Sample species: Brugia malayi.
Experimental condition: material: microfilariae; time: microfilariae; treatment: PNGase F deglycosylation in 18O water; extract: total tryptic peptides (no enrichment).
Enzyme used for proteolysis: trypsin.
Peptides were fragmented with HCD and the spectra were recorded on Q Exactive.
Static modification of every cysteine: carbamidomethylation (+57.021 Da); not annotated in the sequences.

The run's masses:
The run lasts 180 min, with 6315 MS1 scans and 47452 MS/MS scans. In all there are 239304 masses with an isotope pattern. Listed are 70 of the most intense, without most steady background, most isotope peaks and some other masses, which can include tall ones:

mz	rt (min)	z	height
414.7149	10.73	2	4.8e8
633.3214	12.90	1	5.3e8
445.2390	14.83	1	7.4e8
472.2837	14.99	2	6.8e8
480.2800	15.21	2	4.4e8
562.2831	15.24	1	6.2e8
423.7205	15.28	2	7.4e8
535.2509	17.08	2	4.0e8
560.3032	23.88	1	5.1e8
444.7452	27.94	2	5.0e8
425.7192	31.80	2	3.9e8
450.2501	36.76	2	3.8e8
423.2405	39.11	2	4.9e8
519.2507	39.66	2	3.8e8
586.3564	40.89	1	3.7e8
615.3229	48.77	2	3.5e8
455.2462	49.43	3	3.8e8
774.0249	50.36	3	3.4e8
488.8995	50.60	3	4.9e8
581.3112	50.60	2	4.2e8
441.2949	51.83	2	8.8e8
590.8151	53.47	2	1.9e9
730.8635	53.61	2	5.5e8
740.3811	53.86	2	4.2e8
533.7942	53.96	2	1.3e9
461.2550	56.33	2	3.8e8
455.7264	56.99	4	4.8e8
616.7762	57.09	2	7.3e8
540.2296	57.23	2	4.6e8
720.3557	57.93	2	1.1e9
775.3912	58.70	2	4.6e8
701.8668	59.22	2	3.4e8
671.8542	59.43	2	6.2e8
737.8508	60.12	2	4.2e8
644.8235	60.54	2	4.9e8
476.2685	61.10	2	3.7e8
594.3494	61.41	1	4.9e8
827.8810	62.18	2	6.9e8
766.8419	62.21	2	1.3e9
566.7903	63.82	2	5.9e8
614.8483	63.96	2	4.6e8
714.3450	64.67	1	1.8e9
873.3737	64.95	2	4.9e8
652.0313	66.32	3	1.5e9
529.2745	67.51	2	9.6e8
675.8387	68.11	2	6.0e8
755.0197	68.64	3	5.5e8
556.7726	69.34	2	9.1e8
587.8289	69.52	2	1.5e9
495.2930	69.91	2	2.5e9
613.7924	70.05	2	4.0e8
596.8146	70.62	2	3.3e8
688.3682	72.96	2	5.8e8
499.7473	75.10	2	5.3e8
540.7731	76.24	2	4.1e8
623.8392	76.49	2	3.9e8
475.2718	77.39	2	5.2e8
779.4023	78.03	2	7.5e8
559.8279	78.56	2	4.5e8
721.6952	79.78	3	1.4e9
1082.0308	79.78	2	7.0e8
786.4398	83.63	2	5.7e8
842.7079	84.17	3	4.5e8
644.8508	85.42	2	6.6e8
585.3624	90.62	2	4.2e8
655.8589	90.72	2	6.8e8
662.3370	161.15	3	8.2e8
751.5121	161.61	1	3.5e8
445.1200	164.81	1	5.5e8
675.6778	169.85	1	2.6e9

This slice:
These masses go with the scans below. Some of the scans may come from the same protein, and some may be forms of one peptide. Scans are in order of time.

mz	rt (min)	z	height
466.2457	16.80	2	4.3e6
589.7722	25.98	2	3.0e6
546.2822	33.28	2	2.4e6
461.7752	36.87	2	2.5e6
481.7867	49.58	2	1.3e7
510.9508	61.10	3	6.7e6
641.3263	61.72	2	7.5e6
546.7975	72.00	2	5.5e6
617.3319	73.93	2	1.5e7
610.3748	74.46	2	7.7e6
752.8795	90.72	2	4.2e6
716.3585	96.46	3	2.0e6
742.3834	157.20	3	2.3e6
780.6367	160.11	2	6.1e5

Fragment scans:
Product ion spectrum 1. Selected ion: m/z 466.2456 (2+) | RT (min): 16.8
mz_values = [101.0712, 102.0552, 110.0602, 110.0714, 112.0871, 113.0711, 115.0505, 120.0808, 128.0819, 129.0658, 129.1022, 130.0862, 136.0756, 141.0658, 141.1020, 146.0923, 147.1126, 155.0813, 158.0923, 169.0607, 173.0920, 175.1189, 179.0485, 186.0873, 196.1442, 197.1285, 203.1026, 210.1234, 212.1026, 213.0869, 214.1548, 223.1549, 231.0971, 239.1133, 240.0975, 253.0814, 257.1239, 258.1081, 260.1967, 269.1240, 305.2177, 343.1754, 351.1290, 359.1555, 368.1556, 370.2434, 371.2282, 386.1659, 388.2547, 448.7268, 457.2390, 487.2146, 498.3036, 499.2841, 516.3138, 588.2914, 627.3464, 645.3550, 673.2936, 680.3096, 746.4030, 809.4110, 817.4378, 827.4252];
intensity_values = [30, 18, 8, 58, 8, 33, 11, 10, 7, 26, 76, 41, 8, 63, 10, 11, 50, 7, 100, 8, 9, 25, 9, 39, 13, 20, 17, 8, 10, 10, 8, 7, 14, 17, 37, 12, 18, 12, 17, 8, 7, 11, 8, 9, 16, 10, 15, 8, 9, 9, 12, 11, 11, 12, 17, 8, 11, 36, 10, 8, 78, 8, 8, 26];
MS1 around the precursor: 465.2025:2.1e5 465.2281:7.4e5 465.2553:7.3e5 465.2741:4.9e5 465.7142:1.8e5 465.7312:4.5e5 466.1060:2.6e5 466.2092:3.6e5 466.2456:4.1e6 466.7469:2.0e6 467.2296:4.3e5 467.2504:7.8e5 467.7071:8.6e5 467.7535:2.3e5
Best candidate: NATEQQIK
Confidence: 0.99
From: BMA-DNJ-16 (Bma-dnj-16, A0A0I9NB96)
Assigned peaks: 158.09 is a(2) | 746.40 is y(6) | 129.10 is y(1)-H2O | 147.11 is y(1) | 130.09 is y(1)-NH3 | 186.09 is b(2) | 645.36 is y(5) | 101.07 is imm(Q) | 102.06 is imm(E) | 260.20 is y(2) | 516.31 is y(4) | 368.16 is EQQ-H2O internal | 371.23 is y(3)-NH3 | 499.28 is y(4)-NH3 | 457.24 is parent-H2O^2 | 498.30 is y(4)-H2O | 627.35 is y(5)-H2O | 487.21 is TEQQ internal | 370.24 is y(3)-H2O | 359.16 is TEQ internal | 388.25 is y(3) | 169.06 is b(2)-NH3 | 817.44 is y(7) | 269.12 is b(3)-H2O | 386.17 is EQQ internal

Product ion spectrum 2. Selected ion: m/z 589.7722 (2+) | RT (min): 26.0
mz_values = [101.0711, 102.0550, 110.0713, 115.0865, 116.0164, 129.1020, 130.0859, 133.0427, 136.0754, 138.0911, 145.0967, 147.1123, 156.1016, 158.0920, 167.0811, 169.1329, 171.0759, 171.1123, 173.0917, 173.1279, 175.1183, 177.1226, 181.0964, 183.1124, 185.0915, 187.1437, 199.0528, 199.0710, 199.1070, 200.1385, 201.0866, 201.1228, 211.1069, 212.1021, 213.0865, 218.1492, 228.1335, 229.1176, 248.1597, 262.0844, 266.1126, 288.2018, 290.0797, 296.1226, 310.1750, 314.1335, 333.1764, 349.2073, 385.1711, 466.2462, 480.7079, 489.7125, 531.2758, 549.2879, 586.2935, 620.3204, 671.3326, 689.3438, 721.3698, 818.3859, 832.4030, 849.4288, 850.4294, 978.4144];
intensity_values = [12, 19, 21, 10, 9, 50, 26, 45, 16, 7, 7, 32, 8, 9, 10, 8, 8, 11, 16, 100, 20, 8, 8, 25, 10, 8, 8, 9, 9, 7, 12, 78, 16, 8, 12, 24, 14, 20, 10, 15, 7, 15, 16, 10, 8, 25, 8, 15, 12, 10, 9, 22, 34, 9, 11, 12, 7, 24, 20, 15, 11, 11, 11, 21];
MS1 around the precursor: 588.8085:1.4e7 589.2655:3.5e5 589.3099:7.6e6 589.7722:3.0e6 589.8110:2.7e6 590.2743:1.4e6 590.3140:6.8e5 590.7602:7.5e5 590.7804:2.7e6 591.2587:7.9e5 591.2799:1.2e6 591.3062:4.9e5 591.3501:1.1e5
Best candidate: SLCEGTPTDAK
Confidence: 0.99
From: BMA-DNJ-16 (Bma-dnj-16, A0A0I9NB96)
Assigned peaks: 173.13 is a(2) | 201.12 is b(2) | 129.10 is y(1)-H2O | 133.04 is imm(C(cam)) | 531.28 is y(5) | 147.11 is y(1) | 130.09 is y(1)-NH3 | 314.13 is PTD internal | 183.11 is b(2)-H2O | 689.34 is y(7) | 218.15 is y(2) | 489.71 is y(9)^2 | 978.41 is y(9) | 102.06 is imm(E) | 818.39 is y(8) | 385.17 is EGTP internal | 296.12 is PTD-H2O internal | 480.71 is y(9)-H2O^2 | 333.18 is y(3) | 671.33 is y(7)-H2O | 200.14 is y(2)-H2O
Further peaks fit a co-eluting peptide: EVVQTAAETTK [z=2] - 229.12 is b(2) | 248.16 is y(2) | 349.21 is y(3) | 549.29 is y(5) | 620.32 is y(6) | 721.37 is y(7) | 849.43 is y(8)

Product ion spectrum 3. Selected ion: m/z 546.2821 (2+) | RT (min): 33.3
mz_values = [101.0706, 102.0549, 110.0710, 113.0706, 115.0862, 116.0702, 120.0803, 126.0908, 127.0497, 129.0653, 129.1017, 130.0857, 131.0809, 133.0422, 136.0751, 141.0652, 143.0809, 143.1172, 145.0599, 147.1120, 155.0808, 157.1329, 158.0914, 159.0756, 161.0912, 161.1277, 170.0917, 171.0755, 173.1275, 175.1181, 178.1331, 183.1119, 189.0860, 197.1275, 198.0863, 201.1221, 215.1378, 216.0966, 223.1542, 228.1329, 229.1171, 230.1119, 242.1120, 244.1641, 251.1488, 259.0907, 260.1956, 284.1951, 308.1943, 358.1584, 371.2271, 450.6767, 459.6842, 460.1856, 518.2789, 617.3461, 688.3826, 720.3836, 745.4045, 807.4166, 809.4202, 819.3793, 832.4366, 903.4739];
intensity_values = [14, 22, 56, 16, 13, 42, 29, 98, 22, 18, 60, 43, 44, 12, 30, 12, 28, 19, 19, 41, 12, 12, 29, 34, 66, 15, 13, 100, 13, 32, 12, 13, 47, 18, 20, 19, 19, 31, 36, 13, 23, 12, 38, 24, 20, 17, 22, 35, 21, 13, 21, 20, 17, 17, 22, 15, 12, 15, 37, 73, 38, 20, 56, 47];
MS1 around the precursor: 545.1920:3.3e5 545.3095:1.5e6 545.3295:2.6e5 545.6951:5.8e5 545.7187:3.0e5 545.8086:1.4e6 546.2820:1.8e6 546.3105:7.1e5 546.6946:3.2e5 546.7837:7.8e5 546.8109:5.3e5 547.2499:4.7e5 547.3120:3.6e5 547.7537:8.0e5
Best candidate: TSASGAVEEIK
Confidence: 0.99
From: Eukaryotic translation initiation factor 3 subunit B (bma-eif-3.b, A0A0H5S798)
Assigned peaks: 171.08 is b(2)-H2O | 161.09 is a(2) | 129.10 is y(1)-H2O | 832.44 is y(8) | 189.09 is b(2) | 903.47 is y(9) | 130.09 is y(1)-NH3 | 147.11 is y(1) | 242.11 is b(3)-H2O | 745.40 is y(7) | 216.10 is ASG internal | 518.28 is y(4) | 102.05 is imm(E) | 260.20 is y(2) | 371.23 is y(3)-H2O | 198.09 is ASG-H2O internal | 617.35 is y(5) | 228.13 is GAV internal | 358.16 is VEE internal | 688.38 is y(6)

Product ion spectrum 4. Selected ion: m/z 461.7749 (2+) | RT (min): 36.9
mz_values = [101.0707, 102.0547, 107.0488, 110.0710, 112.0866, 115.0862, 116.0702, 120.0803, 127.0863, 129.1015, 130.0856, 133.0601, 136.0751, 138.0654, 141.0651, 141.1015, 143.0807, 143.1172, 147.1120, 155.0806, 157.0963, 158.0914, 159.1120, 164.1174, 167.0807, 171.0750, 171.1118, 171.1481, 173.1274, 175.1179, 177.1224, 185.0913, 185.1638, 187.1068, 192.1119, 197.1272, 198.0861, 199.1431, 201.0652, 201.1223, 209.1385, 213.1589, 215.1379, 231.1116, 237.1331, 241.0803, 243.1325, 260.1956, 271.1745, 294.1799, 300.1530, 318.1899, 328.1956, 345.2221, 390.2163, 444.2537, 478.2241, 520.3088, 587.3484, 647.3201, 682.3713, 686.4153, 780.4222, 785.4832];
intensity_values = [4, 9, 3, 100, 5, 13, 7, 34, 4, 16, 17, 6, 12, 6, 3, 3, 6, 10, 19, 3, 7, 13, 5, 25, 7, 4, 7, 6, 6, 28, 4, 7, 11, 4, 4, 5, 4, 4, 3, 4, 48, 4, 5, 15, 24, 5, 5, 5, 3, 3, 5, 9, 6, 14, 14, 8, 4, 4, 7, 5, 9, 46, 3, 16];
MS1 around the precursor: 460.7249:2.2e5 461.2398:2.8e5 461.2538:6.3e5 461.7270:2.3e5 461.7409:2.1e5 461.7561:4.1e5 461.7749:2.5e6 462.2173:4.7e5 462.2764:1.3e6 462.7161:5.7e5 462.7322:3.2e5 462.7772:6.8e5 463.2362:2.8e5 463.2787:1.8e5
Best candidate: HVVIEGLR
Confidence: 0.75
From: Eukaryotic translation initiation factor 3 subunit B (bma-eif-3.b, A0A0H5S798), if the peptide is right
Assigned peaks: 110.07 is imm(H) | 209.14 is a(2) | 686.42 is y(6) | 175.12 is y(1) | 237.13 is b(2) | 785.48 is y(7) | 345.22 is y(3) | 158.09 is y(1)-NH3 | 185.16 is VI-CO internal | 143.12 is GL-CO internal | 102.05 is imm(E) | 318.19 is b(3)-H2O | 587.35 is y(5) | 171.11 is GL internal | 171.15 is VV-CO internal | 328.20 is y(3)-NH3 | 215.14 is IE-CO internal | 112.09 is imm(R-NH3) | 300.15 is IEG internal | 243.13 is IE internal | 213.16 is VI internal | 199.14 is VV internal | 271.17 is y(2)-NH3 | 294.18 is y(5)^2

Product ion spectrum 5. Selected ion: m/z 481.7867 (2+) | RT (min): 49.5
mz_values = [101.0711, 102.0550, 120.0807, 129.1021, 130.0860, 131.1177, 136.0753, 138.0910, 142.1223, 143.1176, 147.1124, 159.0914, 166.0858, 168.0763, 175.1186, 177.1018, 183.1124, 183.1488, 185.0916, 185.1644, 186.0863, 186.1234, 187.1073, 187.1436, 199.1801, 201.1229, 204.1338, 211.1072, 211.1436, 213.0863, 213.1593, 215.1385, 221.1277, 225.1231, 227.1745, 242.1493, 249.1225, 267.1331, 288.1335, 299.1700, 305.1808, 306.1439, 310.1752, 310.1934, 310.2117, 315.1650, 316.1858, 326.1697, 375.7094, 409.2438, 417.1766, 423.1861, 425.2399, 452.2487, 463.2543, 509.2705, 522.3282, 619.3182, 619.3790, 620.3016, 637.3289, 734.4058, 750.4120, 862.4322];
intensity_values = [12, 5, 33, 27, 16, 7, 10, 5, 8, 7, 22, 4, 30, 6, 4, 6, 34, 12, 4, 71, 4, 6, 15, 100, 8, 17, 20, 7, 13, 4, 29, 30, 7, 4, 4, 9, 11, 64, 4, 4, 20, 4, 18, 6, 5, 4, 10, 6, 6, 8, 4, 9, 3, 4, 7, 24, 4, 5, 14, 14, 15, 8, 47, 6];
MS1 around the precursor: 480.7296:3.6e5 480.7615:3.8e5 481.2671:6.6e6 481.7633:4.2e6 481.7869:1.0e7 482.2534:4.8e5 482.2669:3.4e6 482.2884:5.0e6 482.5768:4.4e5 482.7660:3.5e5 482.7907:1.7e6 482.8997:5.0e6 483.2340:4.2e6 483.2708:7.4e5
Best candidate: VIIQGFTGK
Confidence: 0.99
From: Succinate--CoA ligase [ADP/GDP-forming] subunit alpha, mitochondrial (Bm13824, A0A1I9GBB4)
Assigned peaks: 185.16 is a(2) | 750.41 is y(7) | 120.08 is imm(F) | 213.16 is b(2) | 129.10 is y(1)-H2O | 509.27 is y(5) | 147.11 is y(1) | 305.18 is y(3) | 204.13 is y(2) | 130.09 is y(1)-NH3 | 637.33 is y(6) | 187.11 is y(2)-NH3 | 620.30 is y(6)-NH3 | 101.07 is imm(Q) | 375.71 is y(7)^2 | 186.12 is y(2)-H2O | 619.32 is y(6)-H2O | 288.13 is GFT-H2O internal | 452.25 is y(4) | 299.17 is IQG internal | 306.14 is GFT internal

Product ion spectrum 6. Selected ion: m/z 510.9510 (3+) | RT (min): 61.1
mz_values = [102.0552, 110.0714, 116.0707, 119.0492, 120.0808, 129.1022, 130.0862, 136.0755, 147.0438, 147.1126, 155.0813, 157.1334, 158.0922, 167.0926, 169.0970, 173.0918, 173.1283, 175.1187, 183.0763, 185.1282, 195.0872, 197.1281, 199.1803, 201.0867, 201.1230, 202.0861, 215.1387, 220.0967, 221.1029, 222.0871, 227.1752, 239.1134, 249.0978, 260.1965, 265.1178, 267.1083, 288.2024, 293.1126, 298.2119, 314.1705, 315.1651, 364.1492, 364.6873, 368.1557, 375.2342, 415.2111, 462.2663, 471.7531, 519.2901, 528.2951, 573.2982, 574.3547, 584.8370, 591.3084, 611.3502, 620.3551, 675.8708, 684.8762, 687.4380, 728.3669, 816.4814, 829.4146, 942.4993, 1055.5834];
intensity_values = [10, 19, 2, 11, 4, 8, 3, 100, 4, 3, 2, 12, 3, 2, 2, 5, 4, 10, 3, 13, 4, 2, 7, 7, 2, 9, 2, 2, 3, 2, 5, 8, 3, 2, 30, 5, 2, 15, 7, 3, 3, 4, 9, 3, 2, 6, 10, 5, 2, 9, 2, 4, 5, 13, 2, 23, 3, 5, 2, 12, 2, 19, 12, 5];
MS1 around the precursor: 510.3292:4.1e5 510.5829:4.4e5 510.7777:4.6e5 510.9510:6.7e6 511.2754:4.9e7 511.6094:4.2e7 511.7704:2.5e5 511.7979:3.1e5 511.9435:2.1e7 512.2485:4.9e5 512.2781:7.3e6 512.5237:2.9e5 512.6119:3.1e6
Best candidate: LKNETEEINSLLK
Confidence: 0.90
From: BMA-DNJ-16 (Bma-dnj-16, A0A0I9NB96)
Assigned peaks: 102.06 is imm(E) | 129.10 is y(1)-H2O | 574.35 is y(5) | 147.11 is y(1) | 130.09 is y(1)-NH3 | 260.20 is y(2) | 687.44 is y(6) | 816.48 is y(7)

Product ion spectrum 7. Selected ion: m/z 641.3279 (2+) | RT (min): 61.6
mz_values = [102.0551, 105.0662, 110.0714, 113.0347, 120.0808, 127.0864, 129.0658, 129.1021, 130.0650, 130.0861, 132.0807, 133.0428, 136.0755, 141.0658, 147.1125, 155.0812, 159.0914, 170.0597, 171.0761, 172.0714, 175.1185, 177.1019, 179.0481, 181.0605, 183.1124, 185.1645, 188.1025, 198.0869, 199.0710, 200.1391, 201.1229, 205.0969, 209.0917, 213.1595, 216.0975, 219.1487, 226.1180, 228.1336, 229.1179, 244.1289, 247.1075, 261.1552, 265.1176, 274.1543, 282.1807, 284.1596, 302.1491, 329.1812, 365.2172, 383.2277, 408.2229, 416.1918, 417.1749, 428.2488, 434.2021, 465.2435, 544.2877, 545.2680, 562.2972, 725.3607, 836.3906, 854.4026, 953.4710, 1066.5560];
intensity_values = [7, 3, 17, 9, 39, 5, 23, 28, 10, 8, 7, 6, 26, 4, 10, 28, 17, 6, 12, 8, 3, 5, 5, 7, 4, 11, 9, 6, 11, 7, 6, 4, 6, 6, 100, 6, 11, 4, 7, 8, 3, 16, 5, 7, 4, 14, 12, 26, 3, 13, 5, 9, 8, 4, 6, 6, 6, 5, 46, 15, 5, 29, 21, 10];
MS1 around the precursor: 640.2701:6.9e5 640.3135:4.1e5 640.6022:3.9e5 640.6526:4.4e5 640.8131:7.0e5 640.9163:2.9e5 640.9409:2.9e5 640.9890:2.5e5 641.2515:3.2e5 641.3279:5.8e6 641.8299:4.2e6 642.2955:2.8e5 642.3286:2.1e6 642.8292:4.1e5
Best candidate: TNLVEYPGFNK
Confidence: 0.99
From: Eukaryotic translation initiation factor 3 subunit B (bma-eif-3.b, A0A0H5S798)
Assigned peaks: 216.10 is b(2) | 562.30 is y(5) | 120.08 is imm(F) | 854.40 is y(7) | 155.08 is PG internal | 129.10 is y(1)-H2O | 329.18 is b(3) | 136.08 is imm(Y) | 953.47 is y(8) | 261.16 is y(2) | 725.36 is y(6) | 302.15 is PGF internal | 185.16 is LV-CO internal | 199.07 is b(2)-NH3 | 1066.56 is y(9) | 147.11 is y(1) | 188.10 is a(2) | 416.19 is PGFN internal | 130.09 is y(1)-NH3 | 244.13 is y(2)-NH3 | 102.06 is imm(E) | 229.12 is VE internal | 200.14 is NL-CO internal | 198.09 is b(2)-H2O | 213.16 is LV internal | 465.24 is y(4) | 201.12 is VE-CO internal | 545.27 is y(5)-NH3 | 836.39 is y(7)-H2O | 408.22 is y(3) | 127.09 is PG-CO internal | 177.10 is GF-CO internal | 205.10 is GF internal | 228.13 is NL internal | 428.25 is b(4)

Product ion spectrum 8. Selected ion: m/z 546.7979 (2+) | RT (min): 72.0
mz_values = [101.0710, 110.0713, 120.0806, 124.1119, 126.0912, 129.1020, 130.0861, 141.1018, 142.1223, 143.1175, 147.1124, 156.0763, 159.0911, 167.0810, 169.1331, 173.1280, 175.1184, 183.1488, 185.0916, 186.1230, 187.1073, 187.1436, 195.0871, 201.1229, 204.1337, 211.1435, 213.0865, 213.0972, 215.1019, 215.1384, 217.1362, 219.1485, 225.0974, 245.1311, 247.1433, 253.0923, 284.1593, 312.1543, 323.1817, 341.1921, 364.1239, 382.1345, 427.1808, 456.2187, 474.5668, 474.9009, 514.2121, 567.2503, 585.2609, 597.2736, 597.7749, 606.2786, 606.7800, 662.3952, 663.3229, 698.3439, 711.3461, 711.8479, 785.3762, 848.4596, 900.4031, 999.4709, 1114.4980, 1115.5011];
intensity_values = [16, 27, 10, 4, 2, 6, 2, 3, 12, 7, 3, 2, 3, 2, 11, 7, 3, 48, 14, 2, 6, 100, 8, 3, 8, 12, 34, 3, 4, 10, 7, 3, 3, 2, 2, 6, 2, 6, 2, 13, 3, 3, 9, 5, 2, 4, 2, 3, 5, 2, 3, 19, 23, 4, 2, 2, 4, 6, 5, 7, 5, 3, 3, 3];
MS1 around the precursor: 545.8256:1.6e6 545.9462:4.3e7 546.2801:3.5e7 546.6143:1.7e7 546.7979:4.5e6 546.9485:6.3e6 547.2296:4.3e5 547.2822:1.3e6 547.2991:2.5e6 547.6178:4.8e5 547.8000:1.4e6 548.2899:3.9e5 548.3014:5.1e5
Best candidate: no reliable match
Part of the spectrum fits: TIPLPDVDSIEDHGK [z=3] - 147.11 is y(1) | 204.13 is y(2) | 215.14 is b(2) | 341.19 is y(3) | 456.22 is y(4) | 585.26 is y(5) | 698.34 is y(6) | 785.38 is y(7) | 900.40 is y(8) | 999.47 is y(9) | 1114.50 is y(10)

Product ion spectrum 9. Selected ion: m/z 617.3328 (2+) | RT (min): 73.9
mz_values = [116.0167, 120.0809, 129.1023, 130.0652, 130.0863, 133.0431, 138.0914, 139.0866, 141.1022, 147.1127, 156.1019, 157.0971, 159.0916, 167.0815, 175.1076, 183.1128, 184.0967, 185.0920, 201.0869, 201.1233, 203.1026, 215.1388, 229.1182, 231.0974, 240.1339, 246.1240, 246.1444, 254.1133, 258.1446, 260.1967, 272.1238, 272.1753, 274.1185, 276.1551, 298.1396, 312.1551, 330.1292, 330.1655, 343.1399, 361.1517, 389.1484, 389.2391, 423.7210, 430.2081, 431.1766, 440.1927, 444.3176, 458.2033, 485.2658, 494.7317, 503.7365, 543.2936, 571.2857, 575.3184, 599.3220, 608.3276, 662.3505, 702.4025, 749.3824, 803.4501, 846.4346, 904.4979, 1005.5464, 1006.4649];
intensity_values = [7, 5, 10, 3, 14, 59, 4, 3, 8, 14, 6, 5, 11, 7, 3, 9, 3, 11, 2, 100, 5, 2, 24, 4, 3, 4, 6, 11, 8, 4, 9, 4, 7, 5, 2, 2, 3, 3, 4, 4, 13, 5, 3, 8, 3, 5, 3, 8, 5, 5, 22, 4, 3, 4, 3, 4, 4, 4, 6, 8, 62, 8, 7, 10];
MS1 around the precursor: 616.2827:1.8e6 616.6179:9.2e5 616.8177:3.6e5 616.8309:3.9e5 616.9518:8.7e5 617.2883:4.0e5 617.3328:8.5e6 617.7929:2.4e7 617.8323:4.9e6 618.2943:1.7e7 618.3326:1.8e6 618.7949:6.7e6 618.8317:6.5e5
Best candidate: DLTTTEEALIK
Confidence: 0.99
From: BMA-DNJ-16 (Bma-dnj-16, A0A0I9NB96)
Assigned peaks: 201.12 is a(2) | 229.12 is b(2) | 130.09 is y(1)-NH3 | 147.11 is y(1) | 129.10 is y(1)-H2O | 904.50 is y(8) | 803.45 is y(7) | 1005.55 is y(9) | 260.20 is y(2) | 702.40 is y(6) | 608.33 is parent-H2O^2 | 330.13 is EEA internal | 444.32 is y(4) | 330.17 is b(3) | 431.18 is TEEA internal | 312.16 is b(3)-H2O
Further peaks fit a co-eluting peptide: DLCPSSWIEK [z=2] - 276.16 is y(2) | 389.15 is b(3) | 389.24 is y(3) | 575.32 is y(4) | 662.35 is y(5) | 749.38 is y(6) | 846.43 is y(7) | 1006.46 is y(8)

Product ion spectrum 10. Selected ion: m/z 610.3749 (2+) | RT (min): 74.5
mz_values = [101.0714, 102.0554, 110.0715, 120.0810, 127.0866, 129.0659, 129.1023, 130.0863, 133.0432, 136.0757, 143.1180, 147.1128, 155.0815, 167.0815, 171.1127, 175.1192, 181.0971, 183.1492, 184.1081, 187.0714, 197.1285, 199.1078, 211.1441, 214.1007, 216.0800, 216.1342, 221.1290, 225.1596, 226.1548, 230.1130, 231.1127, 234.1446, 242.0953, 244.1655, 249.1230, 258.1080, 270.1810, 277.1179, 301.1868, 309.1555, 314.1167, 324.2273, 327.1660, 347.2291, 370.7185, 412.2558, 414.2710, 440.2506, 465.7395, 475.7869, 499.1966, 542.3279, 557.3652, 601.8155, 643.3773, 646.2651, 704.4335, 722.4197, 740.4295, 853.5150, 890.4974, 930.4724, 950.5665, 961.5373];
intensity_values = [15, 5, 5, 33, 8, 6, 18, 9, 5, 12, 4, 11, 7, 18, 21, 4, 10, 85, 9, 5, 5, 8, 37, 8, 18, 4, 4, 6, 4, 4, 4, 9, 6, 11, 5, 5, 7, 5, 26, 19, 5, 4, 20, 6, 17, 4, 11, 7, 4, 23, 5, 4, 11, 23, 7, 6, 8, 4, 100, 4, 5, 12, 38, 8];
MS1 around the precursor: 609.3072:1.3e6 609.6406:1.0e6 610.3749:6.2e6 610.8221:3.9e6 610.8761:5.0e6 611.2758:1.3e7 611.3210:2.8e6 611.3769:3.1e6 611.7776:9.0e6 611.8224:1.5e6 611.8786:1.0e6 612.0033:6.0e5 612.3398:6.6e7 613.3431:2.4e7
Best candidate: LGVPIPTQIGPK
Confidence: 0.99
From: BMA-DNJ-16 (Bma-dnj-16, A0A0I9NB96)
Assigned peaks: 740.43 is y(7) | 950.57 is y(9) | 301.19 is y(3) | 475.79 is y(9)^2 | 171.11 is b(2) | 327.17 is PTQ internal | 309.16 is PTQ-H2O internal | 129.10 is y(1)-H2O | 370.72 is y(7)^2 | 101.07 is imm(Q) | 147.11 is y(1) | 414.27 is y(4) | 244.17 is y(2) | 130.09 is y(1)-NH3 | 440.25 is IPTQ internal | 270.18 is b(3) | 643.38 is y(6) | 226.15 is y(2)-H2O | 542.33 is y(5) | 722.42 is y(7)-H2O | 853.52 is y(8) | 143.12 is a(2)

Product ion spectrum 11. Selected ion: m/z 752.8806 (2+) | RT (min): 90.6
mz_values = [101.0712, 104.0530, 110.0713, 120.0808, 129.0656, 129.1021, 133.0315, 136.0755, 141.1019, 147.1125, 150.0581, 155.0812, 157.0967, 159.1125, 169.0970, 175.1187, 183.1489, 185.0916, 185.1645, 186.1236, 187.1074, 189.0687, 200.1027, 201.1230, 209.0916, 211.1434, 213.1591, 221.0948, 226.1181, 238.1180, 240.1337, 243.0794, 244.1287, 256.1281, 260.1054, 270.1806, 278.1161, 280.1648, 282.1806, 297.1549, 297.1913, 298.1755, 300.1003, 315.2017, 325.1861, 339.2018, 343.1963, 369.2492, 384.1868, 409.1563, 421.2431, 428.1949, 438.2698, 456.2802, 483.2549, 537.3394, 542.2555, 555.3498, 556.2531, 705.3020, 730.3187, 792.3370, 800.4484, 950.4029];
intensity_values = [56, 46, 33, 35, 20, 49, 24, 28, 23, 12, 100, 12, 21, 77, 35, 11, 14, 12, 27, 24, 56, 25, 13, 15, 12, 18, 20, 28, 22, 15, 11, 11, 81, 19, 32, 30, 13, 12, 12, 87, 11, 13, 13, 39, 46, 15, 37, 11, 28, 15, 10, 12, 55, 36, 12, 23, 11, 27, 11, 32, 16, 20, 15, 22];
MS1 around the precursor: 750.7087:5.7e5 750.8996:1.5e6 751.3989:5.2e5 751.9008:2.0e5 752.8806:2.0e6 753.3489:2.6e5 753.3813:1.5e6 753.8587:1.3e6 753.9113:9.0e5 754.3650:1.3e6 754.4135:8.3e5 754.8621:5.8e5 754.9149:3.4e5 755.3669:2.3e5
Best candidate: SVGVLVSASPAQMGAM
Confidence: 0.99
From: Succinate--CoA ligase [ADP/GDP-forming] subunit alpha, mitochondrial (Bm13824, A0A1I9GBB4)
Assigned peaks: 150.06 is y(1) | 297.15 is PAQ internal | 244.13 is b(3) | 159.11 is a(2) | 101.07 is imm(Q) | 187.11 is b(2) | 438.27 is b(5)-H2O | 129.10 is VG-CO internal | 325.19 is b(4)-H2O | 104.05 is imm(M) | 315.20 is a(4) | 343.20 is b(4) | 456.28 is b(5) | 169.10 is b(2)-H2O | 260.11 is y(3)-H2O | 705.30 is y(7) | 270.18 is GVL internal | 384.19 is SPAQ internal | 221.09 is y(2) | 185.16 is VL-CO internal | 555.35 is b(6) | 189.07 is MG internal | 537.34 is b(6)-H2O | 226.12 is b(3)-H2O | 950.40 is y(10) | 157.10 is VG internal | 129.07 is GA internal | 792.34 is y(8) | 213.16 is VL internal | 256.13 is ASP internal | 800.45 is b(9) | 238.12 is ASP-H2O internal | 409.16 is y(4) | 200.10 is AQ internal | 278.12 is y(3) | 185.09 is SP internal | 428.19 is PAQM internal | 369.25 is VGVL internal | 556.25 is PAQMGA internal

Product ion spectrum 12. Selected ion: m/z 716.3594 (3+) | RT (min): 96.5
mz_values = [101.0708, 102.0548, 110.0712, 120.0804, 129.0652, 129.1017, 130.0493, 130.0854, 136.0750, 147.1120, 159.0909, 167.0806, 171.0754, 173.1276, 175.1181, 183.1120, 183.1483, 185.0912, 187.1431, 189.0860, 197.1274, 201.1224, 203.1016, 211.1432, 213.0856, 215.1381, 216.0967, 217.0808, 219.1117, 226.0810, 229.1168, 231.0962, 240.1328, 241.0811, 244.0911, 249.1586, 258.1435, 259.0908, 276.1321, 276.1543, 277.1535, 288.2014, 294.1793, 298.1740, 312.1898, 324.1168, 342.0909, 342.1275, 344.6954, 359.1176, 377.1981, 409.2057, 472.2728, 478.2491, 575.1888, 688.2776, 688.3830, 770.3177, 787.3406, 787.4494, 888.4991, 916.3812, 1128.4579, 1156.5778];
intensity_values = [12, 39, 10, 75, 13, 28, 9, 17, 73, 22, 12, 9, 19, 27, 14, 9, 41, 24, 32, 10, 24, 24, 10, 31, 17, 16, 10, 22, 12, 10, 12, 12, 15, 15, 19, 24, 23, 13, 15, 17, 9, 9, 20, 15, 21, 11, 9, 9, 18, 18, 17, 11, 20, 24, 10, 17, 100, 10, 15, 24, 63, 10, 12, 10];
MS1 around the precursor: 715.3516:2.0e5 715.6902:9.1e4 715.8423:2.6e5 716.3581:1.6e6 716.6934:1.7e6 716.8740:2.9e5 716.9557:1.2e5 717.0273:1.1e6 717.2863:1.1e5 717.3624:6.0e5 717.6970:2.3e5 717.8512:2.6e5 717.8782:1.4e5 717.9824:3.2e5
Best candidate: TDNEDLVEETITVPLTTEK
Confidence: 0.99
From: Eukaryotic translation initiation factor 3 subunit B (bma-eif-3.b, A0A0H5S798)
Assigned peaks: 688.38 is y(6) | 888.50 is y(8) | 102.05 is imm(E) | 129.10 is y(1)-H2O | 478.25 is y(4) | 787.45 is y(7) | 258.14 is y(2)-H2O | 217.08 is b(2) | 147.11 is y(1) | 312.19 is PLT internal | 294.18 is PLT-H2O internal | 344.70 is y(6)^2 | 359.12 is DNE internal | 377.20 is y(3) | 276.15 is y(2) | 688.28 is b(6) | 130.09 is y(1)-NH3 | 787.34 is b(7) | 298.17 is TVP internal | 1128.46 is b(10)-H2O | 916.38 is b(8) | 770.32 is b(7)-NH3 | 189.09 is a(2) | 575.19 is b(5)

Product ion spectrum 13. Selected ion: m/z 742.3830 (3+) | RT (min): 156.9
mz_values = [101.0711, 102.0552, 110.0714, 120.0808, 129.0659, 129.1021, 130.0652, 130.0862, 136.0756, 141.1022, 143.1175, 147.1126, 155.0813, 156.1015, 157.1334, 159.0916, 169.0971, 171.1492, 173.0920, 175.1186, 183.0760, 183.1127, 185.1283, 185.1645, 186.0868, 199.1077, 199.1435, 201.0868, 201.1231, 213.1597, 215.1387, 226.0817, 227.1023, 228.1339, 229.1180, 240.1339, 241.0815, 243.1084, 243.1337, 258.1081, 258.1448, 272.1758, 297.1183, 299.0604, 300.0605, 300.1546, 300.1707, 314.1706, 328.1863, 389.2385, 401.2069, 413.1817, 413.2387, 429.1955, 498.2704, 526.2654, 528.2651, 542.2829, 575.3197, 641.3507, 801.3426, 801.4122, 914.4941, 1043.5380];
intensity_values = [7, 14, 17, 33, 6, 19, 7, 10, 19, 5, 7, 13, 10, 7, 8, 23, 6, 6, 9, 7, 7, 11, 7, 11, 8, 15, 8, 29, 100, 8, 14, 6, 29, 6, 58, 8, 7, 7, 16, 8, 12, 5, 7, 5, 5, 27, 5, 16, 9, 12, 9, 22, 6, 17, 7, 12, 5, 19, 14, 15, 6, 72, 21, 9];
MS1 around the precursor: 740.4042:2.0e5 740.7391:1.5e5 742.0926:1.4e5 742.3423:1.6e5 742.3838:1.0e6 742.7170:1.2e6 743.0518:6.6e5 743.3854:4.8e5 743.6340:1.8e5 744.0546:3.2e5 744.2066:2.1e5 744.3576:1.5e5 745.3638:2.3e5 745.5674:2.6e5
Best candidate: DLAELVVEANQELPEWLEK
Confidence: 0.99
From: RNA helicase (Bma-laf-1, A0A1P6CA53)
Assigned peaks: 201.12 is a(2) | 801.41 is y(6) | 229.12 is b(2) | 227.10 is PE internal | 201.09 is AE internal | 300.15 is b(3) | 159.09 is imm(W) | 413.18 is PEW internal | 914.49 is y(7) | 542.28 is b(5) | 129.10 is y(1)-H2O | 429.20 is b(4) | 314.17 is LAE internal | 243.13 is EL internal | 199.11 is PE-CO internal | 641.35 is b(6) | 215.14 is EL-CO internal | 575.32 is y(4) | 102.06 is imm(E) | 147.11 is y(1) | 389.24 is y(3) | 258.14 is y(2)-H2O | 526.27 is LPEW internal | 185.16 is LV-CO internal | 130.09 is y(1)-NH3 | 173.09 is AE-CO internal | 1043.54 is y(8) | 401.21 is y(6)^2 | 328.19 is VVE internal | 213.16 is LV internal | 199.14 is VV internal | 186.09 is AN internal | 258.11 is QE internal | 157.13 is LA-CO internal | 183.08 is AE-H2O internal | 185.13 is LA internal | 101.07 is imm(Q) | 243.11 is NQ internal | 413.24 is AELV internal | 171.15 is VV-CO internal | 272.18 is WL-CO internal | 300.17 is WL internal

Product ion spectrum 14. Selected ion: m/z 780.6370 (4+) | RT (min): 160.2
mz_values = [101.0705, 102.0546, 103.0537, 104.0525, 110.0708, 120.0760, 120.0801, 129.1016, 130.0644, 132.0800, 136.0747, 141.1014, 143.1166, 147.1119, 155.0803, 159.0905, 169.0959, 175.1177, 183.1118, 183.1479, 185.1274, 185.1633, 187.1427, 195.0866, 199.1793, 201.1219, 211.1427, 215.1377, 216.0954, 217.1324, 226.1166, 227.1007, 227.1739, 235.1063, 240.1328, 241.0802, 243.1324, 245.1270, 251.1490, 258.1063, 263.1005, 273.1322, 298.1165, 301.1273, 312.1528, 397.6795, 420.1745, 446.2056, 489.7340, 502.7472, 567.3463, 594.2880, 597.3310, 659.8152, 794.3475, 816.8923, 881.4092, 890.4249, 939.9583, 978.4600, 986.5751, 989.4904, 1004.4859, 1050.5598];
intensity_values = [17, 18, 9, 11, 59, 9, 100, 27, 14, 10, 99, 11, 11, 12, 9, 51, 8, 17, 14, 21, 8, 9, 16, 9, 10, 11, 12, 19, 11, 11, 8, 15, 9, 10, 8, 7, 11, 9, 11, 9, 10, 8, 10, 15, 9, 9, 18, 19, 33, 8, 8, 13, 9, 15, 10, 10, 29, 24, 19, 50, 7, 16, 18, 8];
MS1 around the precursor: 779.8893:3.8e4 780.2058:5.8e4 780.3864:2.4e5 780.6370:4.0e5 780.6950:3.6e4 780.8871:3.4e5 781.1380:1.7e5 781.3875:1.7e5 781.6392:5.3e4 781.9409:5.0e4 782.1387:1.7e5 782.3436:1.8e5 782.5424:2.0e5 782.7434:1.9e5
Best candidate: no peptide assigned

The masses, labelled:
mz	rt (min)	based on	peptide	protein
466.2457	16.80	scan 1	NATEQQIK	Bma-dnj-16
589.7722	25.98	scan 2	SLCEGTPTDAK	Bma-dnj-16
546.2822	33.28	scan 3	TSASGAVEEIK	bma-eif-3.b
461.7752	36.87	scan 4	HVVIEGLR (uncertain)	bma-eif-3.b, if the peptide is right
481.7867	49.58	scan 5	VIIQGFTGK	Succinate--CoA ligase [ADP/GDP-forming] subunit alpha, mitochondrial (A0A1I9GBB4)
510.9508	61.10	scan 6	LKNETEEINSLLK	Bma-dnj-16
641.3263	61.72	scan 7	TNLVEYPGFNK	bma-eif-3.b
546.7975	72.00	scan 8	unassigned	-
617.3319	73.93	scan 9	DLTTTEEALIK	Bma-dnj-16
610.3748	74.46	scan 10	LGVPIPTQIGPK	Bma-dnj-16
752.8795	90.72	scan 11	SVGVLVSASPAQMGAM	Succinate--CoA ligase [ADP/GDP-forming] subunit alpha, mitochondrial (A0A1I9GBB4)
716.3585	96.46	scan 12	TDNEDLVEETITVPLTTEK	bma-eif-3.b
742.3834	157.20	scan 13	DLAELVVEANQELPEWLEK	Bma-laf-1
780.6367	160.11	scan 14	unassigned	-

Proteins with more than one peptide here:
- Scans 1, 2, 6, 9 and 10: 5 peptides of BMA-DNJ-16 (Bma-dnj-16, A0A0I9NB96). These scans cover residues 19-26, 104-115, 122-132, 289-299 and 325-337 of its 374 residues.
- Scans 3, 7 and 12: 3 peptides of Eukaryotic translation initiation factor 3 subunit B (bma-eif-3.b, A0A0H5S798). These scans cover residues 445-455, 569-579 and 710-728 of its 739 residues. Scan 4 may belong here too.
- Scans 5 and 11: 2 peptides of Succinate--CoA ligase [ADP/GDP-forming] subunit alpha, mitochondrial (Bm13824, A0A1I9GBB4). These scans cover residues 96-104 and 358-373 of its 382 residues.